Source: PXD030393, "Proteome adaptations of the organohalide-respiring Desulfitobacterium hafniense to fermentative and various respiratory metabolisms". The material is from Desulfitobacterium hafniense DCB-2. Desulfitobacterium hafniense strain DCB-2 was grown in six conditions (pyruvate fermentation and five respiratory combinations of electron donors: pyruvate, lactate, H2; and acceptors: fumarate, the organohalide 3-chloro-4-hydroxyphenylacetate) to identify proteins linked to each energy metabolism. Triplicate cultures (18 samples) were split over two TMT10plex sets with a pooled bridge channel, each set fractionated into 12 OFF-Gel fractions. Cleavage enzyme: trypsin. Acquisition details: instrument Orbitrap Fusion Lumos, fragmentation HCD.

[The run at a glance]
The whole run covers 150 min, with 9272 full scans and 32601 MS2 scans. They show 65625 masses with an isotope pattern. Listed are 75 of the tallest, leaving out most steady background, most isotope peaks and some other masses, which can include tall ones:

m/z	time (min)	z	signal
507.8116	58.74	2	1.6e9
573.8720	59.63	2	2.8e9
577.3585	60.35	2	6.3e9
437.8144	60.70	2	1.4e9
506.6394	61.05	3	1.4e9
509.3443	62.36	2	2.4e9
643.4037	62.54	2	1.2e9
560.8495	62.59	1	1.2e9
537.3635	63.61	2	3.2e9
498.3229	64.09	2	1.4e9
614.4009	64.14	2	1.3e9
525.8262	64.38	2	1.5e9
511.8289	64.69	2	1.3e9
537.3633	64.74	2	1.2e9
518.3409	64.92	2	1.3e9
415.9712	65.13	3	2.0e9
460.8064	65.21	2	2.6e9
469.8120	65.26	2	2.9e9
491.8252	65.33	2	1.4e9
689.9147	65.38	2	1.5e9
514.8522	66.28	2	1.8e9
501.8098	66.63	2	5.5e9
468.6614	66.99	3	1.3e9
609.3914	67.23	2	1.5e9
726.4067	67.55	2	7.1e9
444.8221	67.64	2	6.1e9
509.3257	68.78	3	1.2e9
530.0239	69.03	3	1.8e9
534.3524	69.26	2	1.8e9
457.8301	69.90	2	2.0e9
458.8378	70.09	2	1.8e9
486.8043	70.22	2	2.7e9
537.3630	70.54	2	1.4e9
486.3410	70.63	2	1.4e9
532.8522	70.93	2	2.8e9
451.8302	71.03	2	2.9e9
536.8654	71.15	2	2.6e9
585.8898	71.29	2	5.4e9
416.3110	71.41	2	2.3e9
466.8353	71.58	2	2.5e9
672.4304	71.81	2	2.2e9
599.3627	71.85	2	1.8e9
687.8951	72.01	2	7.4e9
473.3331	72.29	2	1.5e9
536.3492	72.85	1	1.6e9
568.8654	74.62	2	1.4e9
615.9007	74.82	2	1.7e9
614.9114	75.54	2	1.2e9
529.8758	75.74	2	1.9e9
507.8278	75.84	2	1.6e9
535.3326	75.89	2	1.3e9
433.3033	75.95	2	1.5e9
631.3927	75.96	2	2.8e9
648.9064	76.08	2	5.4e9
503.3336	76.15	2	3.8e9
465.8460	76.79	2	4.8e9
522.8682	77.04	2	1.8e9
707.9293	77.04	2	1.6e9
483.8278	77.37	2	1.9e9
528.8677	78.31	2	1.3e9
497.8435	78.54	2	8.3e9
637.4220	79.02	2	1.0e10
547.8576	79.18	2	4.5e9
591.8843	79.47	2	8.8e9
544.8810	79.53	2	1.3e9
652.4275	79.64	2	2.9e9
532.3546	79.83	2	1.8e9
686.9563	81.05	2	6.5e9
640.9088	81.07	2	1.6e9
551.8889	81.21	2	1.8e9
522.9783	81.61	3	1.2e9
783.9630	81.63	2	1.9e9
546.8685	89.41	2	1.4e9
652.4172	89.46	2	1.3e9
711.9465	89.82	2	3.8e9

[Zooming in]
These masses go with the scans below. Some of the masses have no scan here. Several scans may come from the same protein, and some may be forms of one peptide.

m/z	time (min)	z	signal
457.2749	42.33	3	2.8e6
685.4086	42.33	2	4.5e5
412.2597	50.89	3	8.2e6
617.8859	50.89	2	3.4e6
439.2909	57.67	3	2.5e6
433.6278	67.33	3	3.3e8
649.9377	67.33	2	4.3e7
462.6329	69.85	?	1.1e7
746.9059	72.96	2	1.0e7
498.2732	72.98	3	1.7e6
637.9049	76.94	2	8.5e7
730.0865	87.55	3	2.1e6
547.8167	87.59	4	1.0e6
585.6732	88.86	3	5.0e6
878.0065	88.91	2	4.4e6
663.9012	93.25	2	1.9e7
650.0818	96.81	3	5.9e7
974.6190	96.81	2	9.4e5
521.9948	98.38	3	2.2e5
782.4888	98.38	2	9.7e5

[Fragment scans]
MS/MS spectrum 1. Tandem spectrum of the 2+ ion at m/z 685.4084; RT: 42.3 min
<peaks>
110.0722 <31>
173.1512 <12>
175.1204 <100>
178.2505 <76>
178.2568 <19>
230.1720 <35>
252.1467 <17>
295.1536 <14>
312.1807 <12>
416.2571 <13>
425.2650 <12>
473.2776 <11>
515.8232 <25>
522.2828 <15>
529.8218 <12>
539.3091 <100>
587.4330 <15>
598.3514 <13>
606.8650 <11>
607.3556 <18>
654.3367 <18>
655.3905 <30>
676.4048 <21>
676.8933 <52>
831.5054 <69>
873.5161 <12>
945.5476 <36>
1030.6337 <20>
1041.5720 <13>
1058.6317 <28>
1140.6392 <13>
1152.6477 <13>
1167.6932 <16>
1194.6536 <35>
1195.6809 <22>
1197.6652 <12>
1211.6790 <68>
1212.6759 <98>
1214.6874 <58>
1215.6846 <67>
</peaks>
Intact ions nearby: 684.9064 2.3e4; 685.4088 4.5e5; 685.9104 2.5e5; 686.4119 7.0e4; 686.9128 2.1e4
Potential peptides:
1) (+229.16)-K(+229.16)EDNLHR 99%
Peak assignments:
y1	175.1204
y4	539.3091
b3	831.5054
precursor-NH3++	676.8933
b4	945.5476
intact tag	230.1720
imm H	110.0722
b5	1058.6317
precursor-H2O++	676.4048
a5	1030.6337
y5	654.3367
b1	587.4330
y4-NH3	522.2828
y2-NH3	295.1536
b6++	598.3514
b5++	529.8218
y2	312.1807
y3	425.2650
b4++	473.2776

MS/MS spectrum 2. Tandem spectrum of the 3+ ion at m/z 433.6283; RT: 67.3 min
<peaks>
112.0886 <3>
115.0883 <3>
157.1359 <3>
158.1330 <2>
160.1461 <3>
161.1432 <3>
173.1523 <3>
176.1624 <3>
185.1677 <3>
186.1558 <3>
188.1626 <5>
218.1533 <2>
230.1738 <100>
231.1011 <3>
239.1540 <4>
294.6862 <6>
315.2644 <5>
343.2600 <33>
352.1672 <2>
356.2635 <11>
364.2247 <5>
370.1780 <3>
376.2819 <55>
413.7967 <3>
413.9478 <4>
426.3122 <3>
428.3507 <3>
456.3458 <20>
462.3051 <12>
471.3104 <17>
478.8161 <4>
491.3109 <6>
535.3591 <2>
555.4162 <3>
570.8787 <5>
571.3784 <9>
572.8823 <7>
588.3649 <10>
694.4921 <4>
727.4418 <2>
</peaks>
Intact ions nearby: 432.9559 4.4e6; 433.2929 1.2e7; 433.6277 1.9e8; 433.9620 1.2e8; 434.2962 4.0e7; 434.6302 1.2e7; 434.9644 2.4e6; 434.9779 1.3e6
Potential peptides:
1) (+229.16)-IIVRPDK(+229.16) 99%
Peak assignments:
intact tag	230.1738
y1	376.2819
b1	343.2600
b2	456.3458
b6++	462.3051
b4++	356.2635
y3	588.3649
y3++	294.6862
y2	491.3109
y4-NH3++	364.2247
a1	315.2644
y6++	478.8161
b4-NH3	694.4921
b3	555.4162
a2	428.3507
imm R-NH3	112.0886
y4-NH3	727.4418

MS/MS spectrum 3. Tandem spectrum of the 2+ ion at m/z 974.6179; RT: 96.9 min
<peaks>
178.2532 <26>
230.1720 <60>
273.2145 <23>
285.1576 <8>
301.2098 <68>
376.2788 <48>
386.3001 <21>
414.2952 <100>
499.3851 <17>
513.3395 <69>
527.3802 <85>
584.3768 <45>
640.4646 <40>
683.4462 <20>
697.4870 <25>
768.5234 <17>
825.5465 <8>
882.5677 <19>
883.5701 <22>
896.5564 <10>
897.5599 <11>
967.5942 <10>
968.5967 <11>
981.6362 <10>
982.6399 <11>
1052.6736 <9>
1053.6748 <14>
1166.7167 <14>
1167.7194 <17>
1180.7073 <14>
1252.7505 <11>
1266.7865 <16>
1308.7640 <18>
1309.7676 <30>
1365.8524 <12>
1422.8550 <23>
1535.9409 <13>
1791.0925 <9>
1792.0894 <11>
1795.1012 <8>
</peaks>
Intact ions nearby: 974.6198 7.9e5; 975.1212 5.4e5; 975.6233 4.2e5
Potential peptides:
1) (+229.16)-ALIIGAGGVANVVAHK(+229.16) 99%
Peak assignments:
b2	414.2952
b3	527.3802
y2	513.3395
b1	301.2098
intact tag	230.1720
y1	376.2788
y3	584.3768
b4	640.4646
b5	697.4870
a1	273.2145
a2	386.3001
y4	683.4462
b8	882.5677
y12	1308.7640
b6	768.5234
a3	499.3851
b11 isotope	1167.7194
y10	1180.7073
b11	1166.7167
b9 isotope	982.6399
y6 isotope	897.5599
y7 isotope	968.5967
y6	896.5564
y7	967.5942
b9	981.6362
b10	1052.6736
int VAN	285.1576
b7	825.5465

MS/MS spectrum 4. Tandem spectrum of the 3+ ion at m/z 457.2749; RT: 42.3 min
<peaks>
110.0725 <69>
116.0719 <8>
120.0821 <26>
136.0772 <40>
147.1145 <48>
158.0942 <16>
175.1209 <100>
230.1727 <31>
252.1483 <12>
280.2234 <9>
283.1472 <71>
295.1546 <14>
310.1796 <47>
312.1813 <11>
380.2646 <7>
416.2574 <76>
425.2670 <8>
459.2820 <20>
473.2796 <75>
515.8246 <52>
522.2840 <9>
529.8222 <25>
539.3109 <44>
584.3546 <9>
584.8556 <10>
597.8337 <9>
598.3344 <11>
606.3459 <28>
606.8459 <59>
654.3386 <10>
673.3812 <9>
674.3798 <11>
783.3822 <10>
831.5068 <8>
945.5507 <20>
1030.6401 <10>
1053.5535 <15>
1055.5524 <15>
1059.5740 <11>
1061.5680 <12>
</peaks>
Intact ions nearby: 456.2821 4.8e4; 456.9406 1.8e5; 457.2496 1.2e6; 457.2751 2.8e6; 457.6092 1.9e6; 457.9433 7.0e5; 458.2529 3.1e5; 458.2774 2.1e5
The same neutral mass as scan 1, in a different charge state and at about the same time. Shared peaks include that scan's b4, b4++, b5++, y1, y2, y3, y4 and y5.
Potential peptides:
1) (+229.16)-K(+229.16)EDNLHR 99%
Peak assignments:
y1	175.1209
b3++	416.2574
b4++	473.2796
imm H	110.0725
y4	539.3109
intact tag	230.1727
b5++	529.8222
b4	945.5507
y1-NH3	158.0942
y2-NH3	295.1546
y2	312.1813
y5	654.3386
y6	783.3822
y4-NH3	522.2840
b3	831.5068
y3	425.2670

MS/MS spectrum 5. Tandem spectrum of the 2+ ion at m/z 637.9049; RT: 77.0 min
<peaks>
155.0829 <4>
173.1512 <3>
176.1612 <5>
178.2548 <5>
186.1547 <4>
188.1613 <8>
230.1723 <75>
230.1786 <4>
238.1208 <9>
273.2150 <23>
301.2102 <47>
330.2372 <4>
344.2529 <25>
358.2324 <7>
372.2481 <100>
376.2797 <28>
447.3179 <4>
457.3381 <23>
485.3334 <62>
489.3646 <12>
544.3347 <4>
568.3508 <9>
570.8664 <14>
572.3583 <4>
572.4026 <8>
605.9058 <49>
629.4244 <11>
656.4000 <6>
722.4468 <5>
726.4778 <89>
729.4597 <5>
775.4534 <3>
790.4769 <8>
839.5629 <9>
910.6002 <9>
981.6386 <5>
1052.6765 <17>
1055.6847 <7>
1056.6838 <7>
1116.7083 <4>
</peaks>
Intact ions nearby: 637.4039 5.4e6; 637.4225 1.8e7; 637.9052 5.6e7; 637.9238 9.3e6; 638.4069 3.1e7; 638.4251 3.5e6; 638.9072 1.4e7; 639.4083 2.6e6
Potential peptides:
1) (+229.16)-AALPGM(+15.99)LK(+229.16) 99%
Peak assignments:
b2	372.2481
y5-CH4SO	726.4778
intact tag	230.1723
b3	485.3334
precursor-CH4SO++	605.9058
b1	301.2102
y1	376.2797
a2	344.2529
a1	273.2150
a3	457.3381
y2	489.3646
y4-CH4SO	629.4244
y6-CH4SO	839.5629
y7-CH4SO	910.6002
y3-CH4SO	572.4026
y5	790.4769
b6-CH4SO	722.4468
int PG	155.0829

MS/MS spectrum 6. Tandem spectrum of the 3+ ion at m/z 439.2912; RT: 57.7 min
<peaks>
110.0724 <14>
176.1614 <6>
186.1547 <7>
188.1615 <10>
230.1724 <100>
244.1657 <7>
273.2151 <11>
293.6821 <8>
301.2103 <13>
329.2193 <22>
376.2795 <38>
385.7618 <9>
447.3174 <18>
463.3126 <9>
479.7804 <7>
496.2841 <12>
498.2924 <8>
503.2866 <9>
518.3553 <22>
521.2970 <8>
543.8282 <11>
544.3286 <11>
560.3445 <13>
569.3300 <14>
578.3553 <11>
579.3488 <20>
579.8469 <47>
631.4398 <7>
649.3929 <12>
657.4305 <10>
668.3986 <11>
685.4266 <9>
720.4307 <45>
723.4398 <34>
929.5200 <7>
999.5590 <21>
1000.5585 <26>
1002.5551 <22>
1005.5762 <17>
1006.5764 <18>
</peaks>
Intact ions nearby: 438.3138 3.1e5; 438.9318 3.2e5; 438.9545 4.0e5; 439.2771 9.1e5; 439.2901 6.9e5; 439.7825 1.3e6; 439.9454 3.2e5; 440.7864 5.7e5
Potential peptides:
1) (+229.16)-REAVIAAK(+229.16) 99%
Peak assignments:
intact tag	230.1724
y1	376.2795
y3	518.3553
y2	447.3174
b3-NH3	569.3300
b4-NH3	668.3986
a4	657.4305
b4	685.4266
b2-NH3	498.2924
b3++	293.6821
y4	631.4398

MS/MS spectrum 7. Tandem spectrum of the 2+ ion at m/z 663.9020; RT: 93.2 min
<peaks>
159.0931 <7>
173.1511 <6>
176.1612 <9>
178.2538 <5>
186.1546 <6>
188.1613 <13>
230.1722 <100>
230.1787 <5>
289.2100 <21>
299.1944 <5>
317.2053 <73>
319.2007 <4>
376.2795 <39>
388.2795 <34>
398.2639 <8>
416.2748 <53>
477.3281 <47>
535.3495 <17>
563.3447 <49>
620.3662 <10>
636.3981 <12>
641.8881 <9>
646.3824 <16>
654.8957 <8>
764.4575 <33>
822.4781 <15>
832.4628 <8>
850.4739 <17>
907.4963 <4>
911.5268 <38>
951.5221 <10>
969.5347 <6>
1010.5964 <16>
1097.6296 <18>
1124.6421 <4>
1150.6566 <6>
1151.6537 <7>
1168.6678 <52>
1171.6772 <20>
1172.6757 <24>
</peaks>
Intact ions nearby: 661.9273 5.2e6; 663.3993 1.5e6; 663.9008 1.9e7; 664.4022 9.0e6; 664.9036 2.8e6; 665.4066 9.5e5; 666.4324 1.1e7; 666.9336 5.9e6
Potential peptides:
1) (+229.16)-SVFTWTK(+229.16) 98%
Peak assignments:
intact tag	230.1722
b1	317.2053
b2	416.2748
b3	563.3447
y2	477.3281
y1	376.2795
y5	911.5268
a2	388.2795
y4	764.4575
a1	289.2100
a3	535.3495
b5	850.4739
y6	1010.5964
b4-H2O	646.3824
a5	822.4781
b6	951.5221
precursor-H2O++	654.8957
b5-H2O	832.4628
b2-H2O	398.2639
imm W	159.0931

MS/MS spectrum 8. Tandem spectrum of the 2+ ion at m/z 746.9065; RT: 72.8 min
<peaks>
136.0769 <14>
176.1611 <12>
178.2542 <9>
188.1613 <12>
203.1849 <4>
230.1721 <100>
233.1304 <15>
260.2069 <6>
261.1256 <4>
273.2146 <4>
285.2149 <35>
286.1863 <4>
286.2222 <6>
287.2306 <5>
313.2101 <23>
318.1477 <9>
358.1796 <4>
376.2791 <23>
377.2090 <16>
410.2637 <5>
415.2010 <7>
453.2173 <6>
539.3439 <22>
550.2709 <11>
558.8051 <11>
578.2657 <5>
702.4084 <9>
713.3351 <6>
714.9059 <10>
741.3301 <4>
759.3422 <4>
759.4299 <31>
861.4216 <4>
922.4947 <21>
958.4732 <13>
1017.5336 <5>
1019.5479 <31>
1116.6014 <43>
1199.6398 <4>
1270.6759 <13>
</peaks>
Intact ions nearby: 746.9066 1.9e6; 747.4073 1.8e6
Potential peptides:
1) (+229.16)-M(+15.99)PPYGYYK(+229.16) 99%
Peak assignments:
intact tag	230.1721
y7	1116.6014
y4	759.4299
y6	1019.5479
y1	376.2791
y2	539.3439
y5	922.4947
b1	377.2090
imm Y	136.0769
y7++	558.8051
precursor-CH4SO++	714.9059
int PYG	318.1477
y3	702.4084
int PPYG	415.2010
int PPYGY	578.2657
b2-CH4SO	410.2637
int PPYGYY	741.3301
int PPY	358.1796

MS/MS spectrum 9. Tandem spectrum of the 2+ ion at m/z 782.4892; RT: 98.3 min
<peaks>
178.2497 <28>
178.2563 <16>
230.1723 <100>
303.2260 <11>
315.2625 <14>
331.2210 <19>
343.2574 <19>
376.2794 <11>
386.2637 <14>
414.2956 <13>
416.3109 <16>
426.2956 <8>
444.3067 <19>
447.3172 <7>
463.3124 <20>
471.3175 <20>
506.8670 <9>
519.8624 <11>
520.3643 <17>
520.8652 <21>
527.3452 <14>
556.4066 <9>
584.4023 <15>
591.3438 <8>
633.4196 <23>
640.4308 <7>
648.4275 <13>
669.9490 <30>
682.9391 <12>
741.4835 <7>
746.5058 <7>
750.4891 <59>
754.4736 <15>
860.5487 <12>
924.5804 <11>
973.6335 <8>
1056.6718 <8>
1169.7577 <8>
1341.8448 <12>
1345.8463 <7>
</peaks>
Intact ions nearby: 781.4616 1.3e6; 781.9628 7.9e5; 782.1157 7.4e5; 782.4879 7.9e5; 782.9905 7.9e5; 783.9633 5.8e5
Potential peptides:
1) (+229.16)-TIM(+15.99)LNIGISK(+229.16) 99%
Peak assignments:
intact tag	230.1723
precursor-CH4SO++	750.4891
y4	633.4196
y2	463.3124
b2	444.3067
b1	331.2210
a2	416.3109
b5-CH4SO	754.4736
b3-CH4SO	527.3452
y6	860.5487
y1	376.2794
b7-CH4SO	924.5804
a1	303.2260
b2-H2O	426.2956
b3	591.3438
y7	973.6335
y8-CH4SO	1056.6718
y9-CH4SO	1169.7577
y5	746.5058
b4-CH4SO	640.4308

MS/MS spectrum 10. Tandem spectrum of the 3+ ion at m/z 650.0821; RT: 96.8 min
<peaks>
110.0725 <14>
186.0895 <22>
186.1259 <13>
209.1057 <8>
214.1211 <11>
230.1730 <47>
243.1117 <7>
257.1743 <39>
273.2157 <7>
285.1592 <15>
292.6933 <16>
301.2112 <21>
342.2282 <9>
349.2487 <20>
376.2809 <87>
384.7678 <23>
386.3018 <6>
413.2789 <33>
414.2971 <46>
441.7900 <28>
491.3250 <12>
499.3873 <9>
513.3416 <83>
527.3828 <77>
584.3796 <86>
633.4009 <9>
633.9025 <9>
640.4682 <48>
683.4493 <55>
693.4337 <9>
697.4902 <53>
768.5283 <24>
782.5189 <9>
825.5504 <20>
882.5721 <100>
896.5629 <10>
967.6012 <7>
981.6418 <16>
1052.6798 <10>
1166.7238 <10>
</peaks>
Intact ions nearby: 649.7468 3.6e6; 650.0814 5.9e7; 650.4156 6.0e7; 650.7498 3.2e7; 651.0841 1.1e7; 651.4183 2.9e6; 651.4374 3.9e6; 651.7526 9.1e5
The same neutral mass as scan 3, at another charge and at about the same time. The peaks in common include scan 3's b10, b11, y1, y2, y3, y4, y6 and y7.
Potential peptides:
1) (+229.16)-ALIIGAGGVANVVAHK(+229.16) 99%
Peak assignments:
b8	882.5721
y1	376.2809
y3	584.3796
y2	513.3416
b3	527.3828
y4	683.4493
b5	697.4902
b4	640.4682
intact tag	230.1730
b2	414.2971
y2++	257.1743
b6	768.5283
int AN	186.0895
b1	301.2112
b7	825.5504
y3++	292.6933
b9	981.6418
int VAN	285.1592
imm H	110.0725
int NV-CO	186.1259
int NV	214.1211
b10	1052.6798
b11	1166.7238
y6	896.5629
y5	782.5189
a3	499.3873
y4++	342.2282
int AH	209.1057
y7	967.6012
a1	273.2157
int GAGG	243.1117
a2	386.3018

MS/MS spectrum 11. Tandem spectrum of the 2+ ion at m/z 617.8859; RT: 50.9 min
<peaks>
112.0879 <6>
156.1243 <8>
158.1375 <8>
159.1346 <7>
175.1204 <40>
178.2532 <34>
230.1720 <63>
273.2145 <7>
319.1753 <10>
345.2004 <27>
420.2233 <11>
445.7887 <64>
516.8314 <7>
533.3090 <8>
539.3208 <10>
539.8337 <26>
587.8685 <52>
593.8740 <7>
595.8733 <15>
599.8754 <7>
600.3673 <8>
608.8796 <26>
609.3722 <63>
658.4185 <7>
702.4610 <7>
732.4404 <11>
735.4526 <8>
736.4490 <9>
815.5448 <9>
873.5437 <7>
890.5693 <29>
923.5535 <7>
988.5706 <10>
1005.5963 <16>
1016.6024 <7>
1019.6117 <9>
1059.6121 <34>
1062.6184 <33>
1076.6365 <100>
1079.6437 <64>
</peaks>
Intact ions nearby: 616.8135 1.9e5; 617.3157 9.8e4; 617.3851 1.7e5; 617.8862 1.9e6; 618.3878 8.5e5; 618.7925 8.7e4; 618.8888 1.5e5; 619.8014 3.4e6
Potential peptides:
1) (+229.16)-DK(+229.16)LTGSR 95%
Peak assignments:
y6++	445.7887
precursor-NH3++	609.3722
intact tag	230.1720
y1	175.1204
y6	890.5693
b1	345.2004
precursor-H2O++	608.8796
y4	420.2233
y3	319.1753
b3	815.5448
y5	533.3090
b2	702.4610
y6-NH3	873.5437
imm R-NH3	112.0879

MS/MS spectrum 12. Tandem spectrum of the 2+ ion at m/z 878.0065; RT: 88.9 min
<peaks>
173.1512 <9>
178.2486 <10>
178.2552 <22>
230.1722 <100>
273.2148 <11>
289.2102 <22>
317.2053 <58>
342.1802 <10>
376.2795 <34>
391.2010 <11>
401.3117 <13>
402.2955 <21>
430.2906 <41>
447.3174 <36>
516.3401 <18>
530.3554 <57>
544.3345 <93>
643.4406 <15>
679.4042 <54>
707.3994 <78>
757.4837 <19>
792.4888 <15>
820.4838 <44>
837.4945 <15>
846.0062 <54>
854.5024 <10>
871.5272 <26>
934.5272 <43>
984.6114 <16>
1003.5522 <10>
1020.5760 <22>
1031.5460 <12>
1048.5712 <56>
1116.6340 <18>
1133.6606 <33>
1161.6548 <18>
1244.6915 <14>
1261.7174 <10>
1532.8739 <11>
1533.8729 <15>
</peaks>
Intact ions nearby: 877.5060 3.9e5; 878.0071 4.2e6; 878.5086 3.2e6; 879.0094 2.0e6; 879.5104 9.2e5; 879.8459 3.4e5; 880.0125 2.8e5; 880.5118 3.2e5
Potential peptides:
1) (+229.16)-SLNYLNNIM(+15.99)AK(+229.16) 99%
Peak assignments:
intact tag	230.1722
b3	544.3345
b4	707.3994
b1	317.2053
y3-CH4SO	530.3554
b7	1048.5712
a4	679.4042
precursor-CH4SO++	846.0062
b5	820.4838
b6	934.5272
b2	430.2906
y2	447.3174
y1	376.2795
a8	1133.6606
y6-CH4SO	871.5272
a1	289.2102
a7	1020.5760
a2	402.2955
y5-CH4SO	757.4837
b8	1161.6548
a3	516.3401
y7-CH4SO	984.6114
a5	792.4888
y4-CH4SO	643.4406
b9-CH4SO	1244.6915
b7-NH3	1031.5460
int LNY	391.2010
int LNN	342.1802
y9-CH4SO	1261.7174

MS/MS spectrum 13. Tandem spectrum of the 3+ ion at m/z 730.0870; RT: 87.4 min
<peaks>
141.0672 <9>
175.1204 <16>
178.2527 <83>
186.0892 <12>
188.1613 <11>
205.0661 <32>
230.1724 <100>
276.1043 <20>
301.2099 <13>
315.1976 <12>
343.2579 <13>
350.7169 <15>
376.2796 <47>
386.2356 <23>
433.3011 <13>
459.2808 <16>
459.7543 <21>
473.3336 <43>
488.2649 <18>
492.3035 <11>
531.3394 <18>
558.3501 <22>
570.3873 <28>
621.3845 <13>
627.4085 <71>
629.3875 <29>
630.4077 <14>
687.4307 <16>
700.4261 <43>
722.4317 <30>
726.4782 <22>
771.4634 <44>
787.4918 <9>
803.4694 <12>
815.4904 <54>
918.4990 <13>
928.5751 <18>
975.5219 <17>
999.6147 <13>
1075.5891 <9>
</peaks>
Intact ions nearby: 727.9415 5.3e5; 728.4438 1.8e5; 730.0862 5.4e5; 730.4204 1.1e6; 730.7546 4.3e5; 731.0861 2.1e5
Potential peptides:
1) (+229.16)-TGAVAAAM(+15.99)GVM(+15.99)GAIVGPPK(+229.16) 99%
Peak assignments:
intact tag	230.1724
y4	627.4085
y1	376.2796
b7	771.4634
b6	700.4261
y2	473.3336
b5	629.3875
y3	570.3873
y5	726.4782
b4	558.3501
int AM(+15.99)G	276.1043
b9	975.5219
b3	459.2808
b8	918.4990
Likely interfering peptide: (+229.16)-SITVGQLAQGANVTSTGK(+229.16)/3 at m/z 730.76, with y2 433.3011, b3 531.3394, y4 621.3845, b4 630.4077, b5 687.4307, y5 722.4317, b6 815.4904, b7 928.5751, b8 999.6147

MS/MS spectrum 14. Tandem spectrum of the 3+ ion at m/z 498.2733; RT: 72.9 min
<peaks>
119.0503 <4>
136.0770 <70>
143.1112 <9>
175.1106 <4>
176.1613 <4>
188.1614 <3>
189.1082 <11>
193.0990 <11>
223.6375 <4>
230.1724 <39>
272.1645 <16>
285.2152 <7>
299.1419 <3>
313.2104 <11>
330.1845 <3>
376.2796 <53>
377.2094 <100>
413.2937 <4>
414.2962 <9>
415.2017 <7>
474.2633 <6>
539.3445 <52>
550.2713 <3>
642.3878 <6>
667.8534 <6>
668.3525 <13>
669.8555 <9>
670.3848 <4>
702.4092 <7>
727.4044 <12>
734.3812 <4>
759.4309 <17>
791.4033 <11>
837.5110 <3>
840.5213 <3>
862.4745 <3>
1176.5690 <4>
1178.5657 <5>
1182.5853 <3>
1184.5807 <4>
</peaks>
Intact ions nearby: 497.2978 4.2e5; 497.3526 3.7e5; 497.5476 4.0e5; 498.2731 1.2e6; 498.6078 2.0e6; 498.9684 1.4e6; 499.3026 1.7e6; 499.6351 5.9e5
The same neutral mass as scan 8, at another charge and at about the same time. The peaks in common include scan 8's b1, y1, y2, y3 and y4.
Potential peptides:
1) (+229.16)-M(+15.99)PPYGYYK(+229.16) 99%
Peak assignments:
b1	377.2094
imm Y	136.0770
y1	376.2796
y2	539.3445
intact tag	230.1724
y4	759.4309
b5-CH4SO	727.4044
b5	791.4033
int PPYG	415.2017
y3	702.4092
b2	474.2633
b4	734.3812
b4-CH4SO	670.3848

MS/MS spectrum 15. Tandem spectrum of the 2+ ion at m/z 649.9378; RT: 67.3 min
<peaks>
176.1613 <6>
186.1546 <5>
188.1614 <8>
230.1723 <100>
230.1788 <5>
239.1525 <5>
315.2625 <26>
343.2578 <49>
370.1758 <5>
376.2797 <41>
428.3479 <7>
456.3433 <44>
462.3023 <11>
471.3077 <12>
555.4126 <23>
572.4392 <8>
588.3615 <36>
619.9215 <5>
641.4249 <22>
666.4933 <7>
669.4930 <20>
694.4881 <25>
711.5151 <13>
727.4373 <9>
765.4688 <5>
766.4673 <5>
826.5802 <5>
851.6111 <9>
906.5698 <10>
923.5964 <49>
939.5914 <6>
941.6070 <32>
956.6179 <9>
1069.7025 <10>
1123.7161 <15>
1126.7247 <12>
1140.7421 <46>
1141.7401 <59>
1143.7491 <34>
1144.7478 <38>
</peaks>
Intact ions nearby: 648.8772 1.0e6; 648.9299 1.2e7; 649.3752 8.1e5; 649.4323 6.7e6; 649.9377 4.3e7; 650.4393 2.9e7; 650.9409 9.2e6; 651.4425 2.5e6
Same neutral mass as scan 2, at another charge and at about the same time. The peaks in common include that scan's b1, b2, b3, b6++, y1 and y3.
Potential peptides:
1) (+229.16)-IIVRPDK(+229.16) 98%
Peak assignments:
intact tag	230.1723
b1	343.2578
b6	923.5964
b2	456.3433
y1	376.2797
y3	588.3615
a1	315.2625
b4-NH3	694.4881
b3	555.4126
precursor-NH3++	641.4249
b4	711.5151
b6++	462.3023
b6-NH3	906.5698
y4-NH3	727.4373
y6	956.6179
a2	428.3479
y6-NH3	939.5914

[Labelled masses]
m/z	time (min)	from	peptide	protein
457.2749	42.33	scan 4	(+229.16)-K(+229.16)EDNLHR	rny
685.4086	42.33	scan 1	(+229.16)-K(+229.16)EDNLHR	rny
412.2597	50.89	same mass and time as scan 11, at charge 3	(+229.16)-DK(+229.16)LTGSR	Saccharopine dehydrogenase (B8FP80)
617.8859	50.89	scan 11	(+229.16)-DK(+229.16)LTGSR	Saccharopine dehydrogenase (B8FP80)
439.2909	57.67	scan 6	(+229.16)-REAVIAAK(+229.16)	rny
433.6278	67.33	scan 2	(+229.16)-IIVRPDK(+229.16)	rny
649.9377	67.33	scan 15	(+229.16)-IIVRPDK(+229.16)	rny
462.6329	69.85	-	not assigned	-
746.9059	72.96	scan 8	(+229.16)-M(+15.99)PPYGYYK(+229.16)	Reductive dehalogenase (B8FVY9)
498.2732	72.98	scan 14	(+229.16)-M(+15.99)PPYGYYK(+229.16)	Reductive dehalogenase (B8FVY9)
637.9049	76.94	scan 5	(+229.16)-AALPGM(+15.99)LK(+229.16)	Formate dehydrogenase, gamma subunit (B8FUK4)
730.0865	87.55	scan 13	(+229.16)-TGAVAAAM(+15.99)GVM(+15.99)GAIVGPPK(+229.16)	Reductive dehalogenase (B8FVY9)
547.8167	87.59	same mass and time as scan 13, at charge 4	(+229.16)-TGAVAAAM(+15.99)GVM(+15.99)GAIVGPPK(+229.16)	Reductive dehalogenase (B8FVY9)
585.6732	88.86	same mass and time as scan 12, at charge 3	(+229.16)-SLNYLNNIM(+15.99)AK(+229.16)	ilvE
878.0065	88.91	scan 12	(+229.16)-SLNYLNNIM(+15.99)AK(+229.16)	ilvE
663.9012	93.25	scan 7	(+229.16)-SVFTWTK(+229.16)	Formate dehydrogenase, gamma subunit (B8FUK4)
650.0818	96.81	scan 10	(+229.16)-ALIIGAGGVANVVAHK(+229.16)	Saccharopine dehydrogenase (B8FP80)
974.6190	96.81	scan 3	(+229.16)-ALIIGAGGVANVVAHK(+229.16)	Saccharopine dehydrogenase (B8FP80)
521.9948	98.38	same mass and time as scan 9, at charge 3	(+229.16)-TIM(+15.99)LNIGISK(+229.16)	ilvE
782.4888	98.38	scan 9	(+229.16)-TIM(+15.99)LNIGISK(+229.16)	ilvE

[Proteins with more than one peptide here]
- Scans 1, 2, 4, 6 and 15: 3 peptides of Ribonuclease Y (rny, Q24W62). These scans cover residues 67-74, 119-125 and 476-482 of its 524 residues.
- Scans 3, 10 and 11: 2 peptides of Saccharopine dehydrogenase (Dhaf_1555, B8FP80). These scans cover residues 4-19 and 45-51 of its 401 residues.
- Scans 5 and 7: 2 peptides of Formate dehydrogenase, gamma subunit (Dhaf_4269, B8FUK4). These scans cover residues 92-98 and 193-200 of its 227 residues.
- Scans 8, 13 and 14: 2 peptides of Reductive dehalogenase (Dhaf_0711, B8FVY9). These scans cover residues 44-62 and 213-220 of its 488 residues.
- Scans 9 and 12: 2 peptides of Branched-chain-amino-acid aminotransferase (ilvE, B8FU94). These scans cover residues 59-68 and 152-162 of its 293 residues.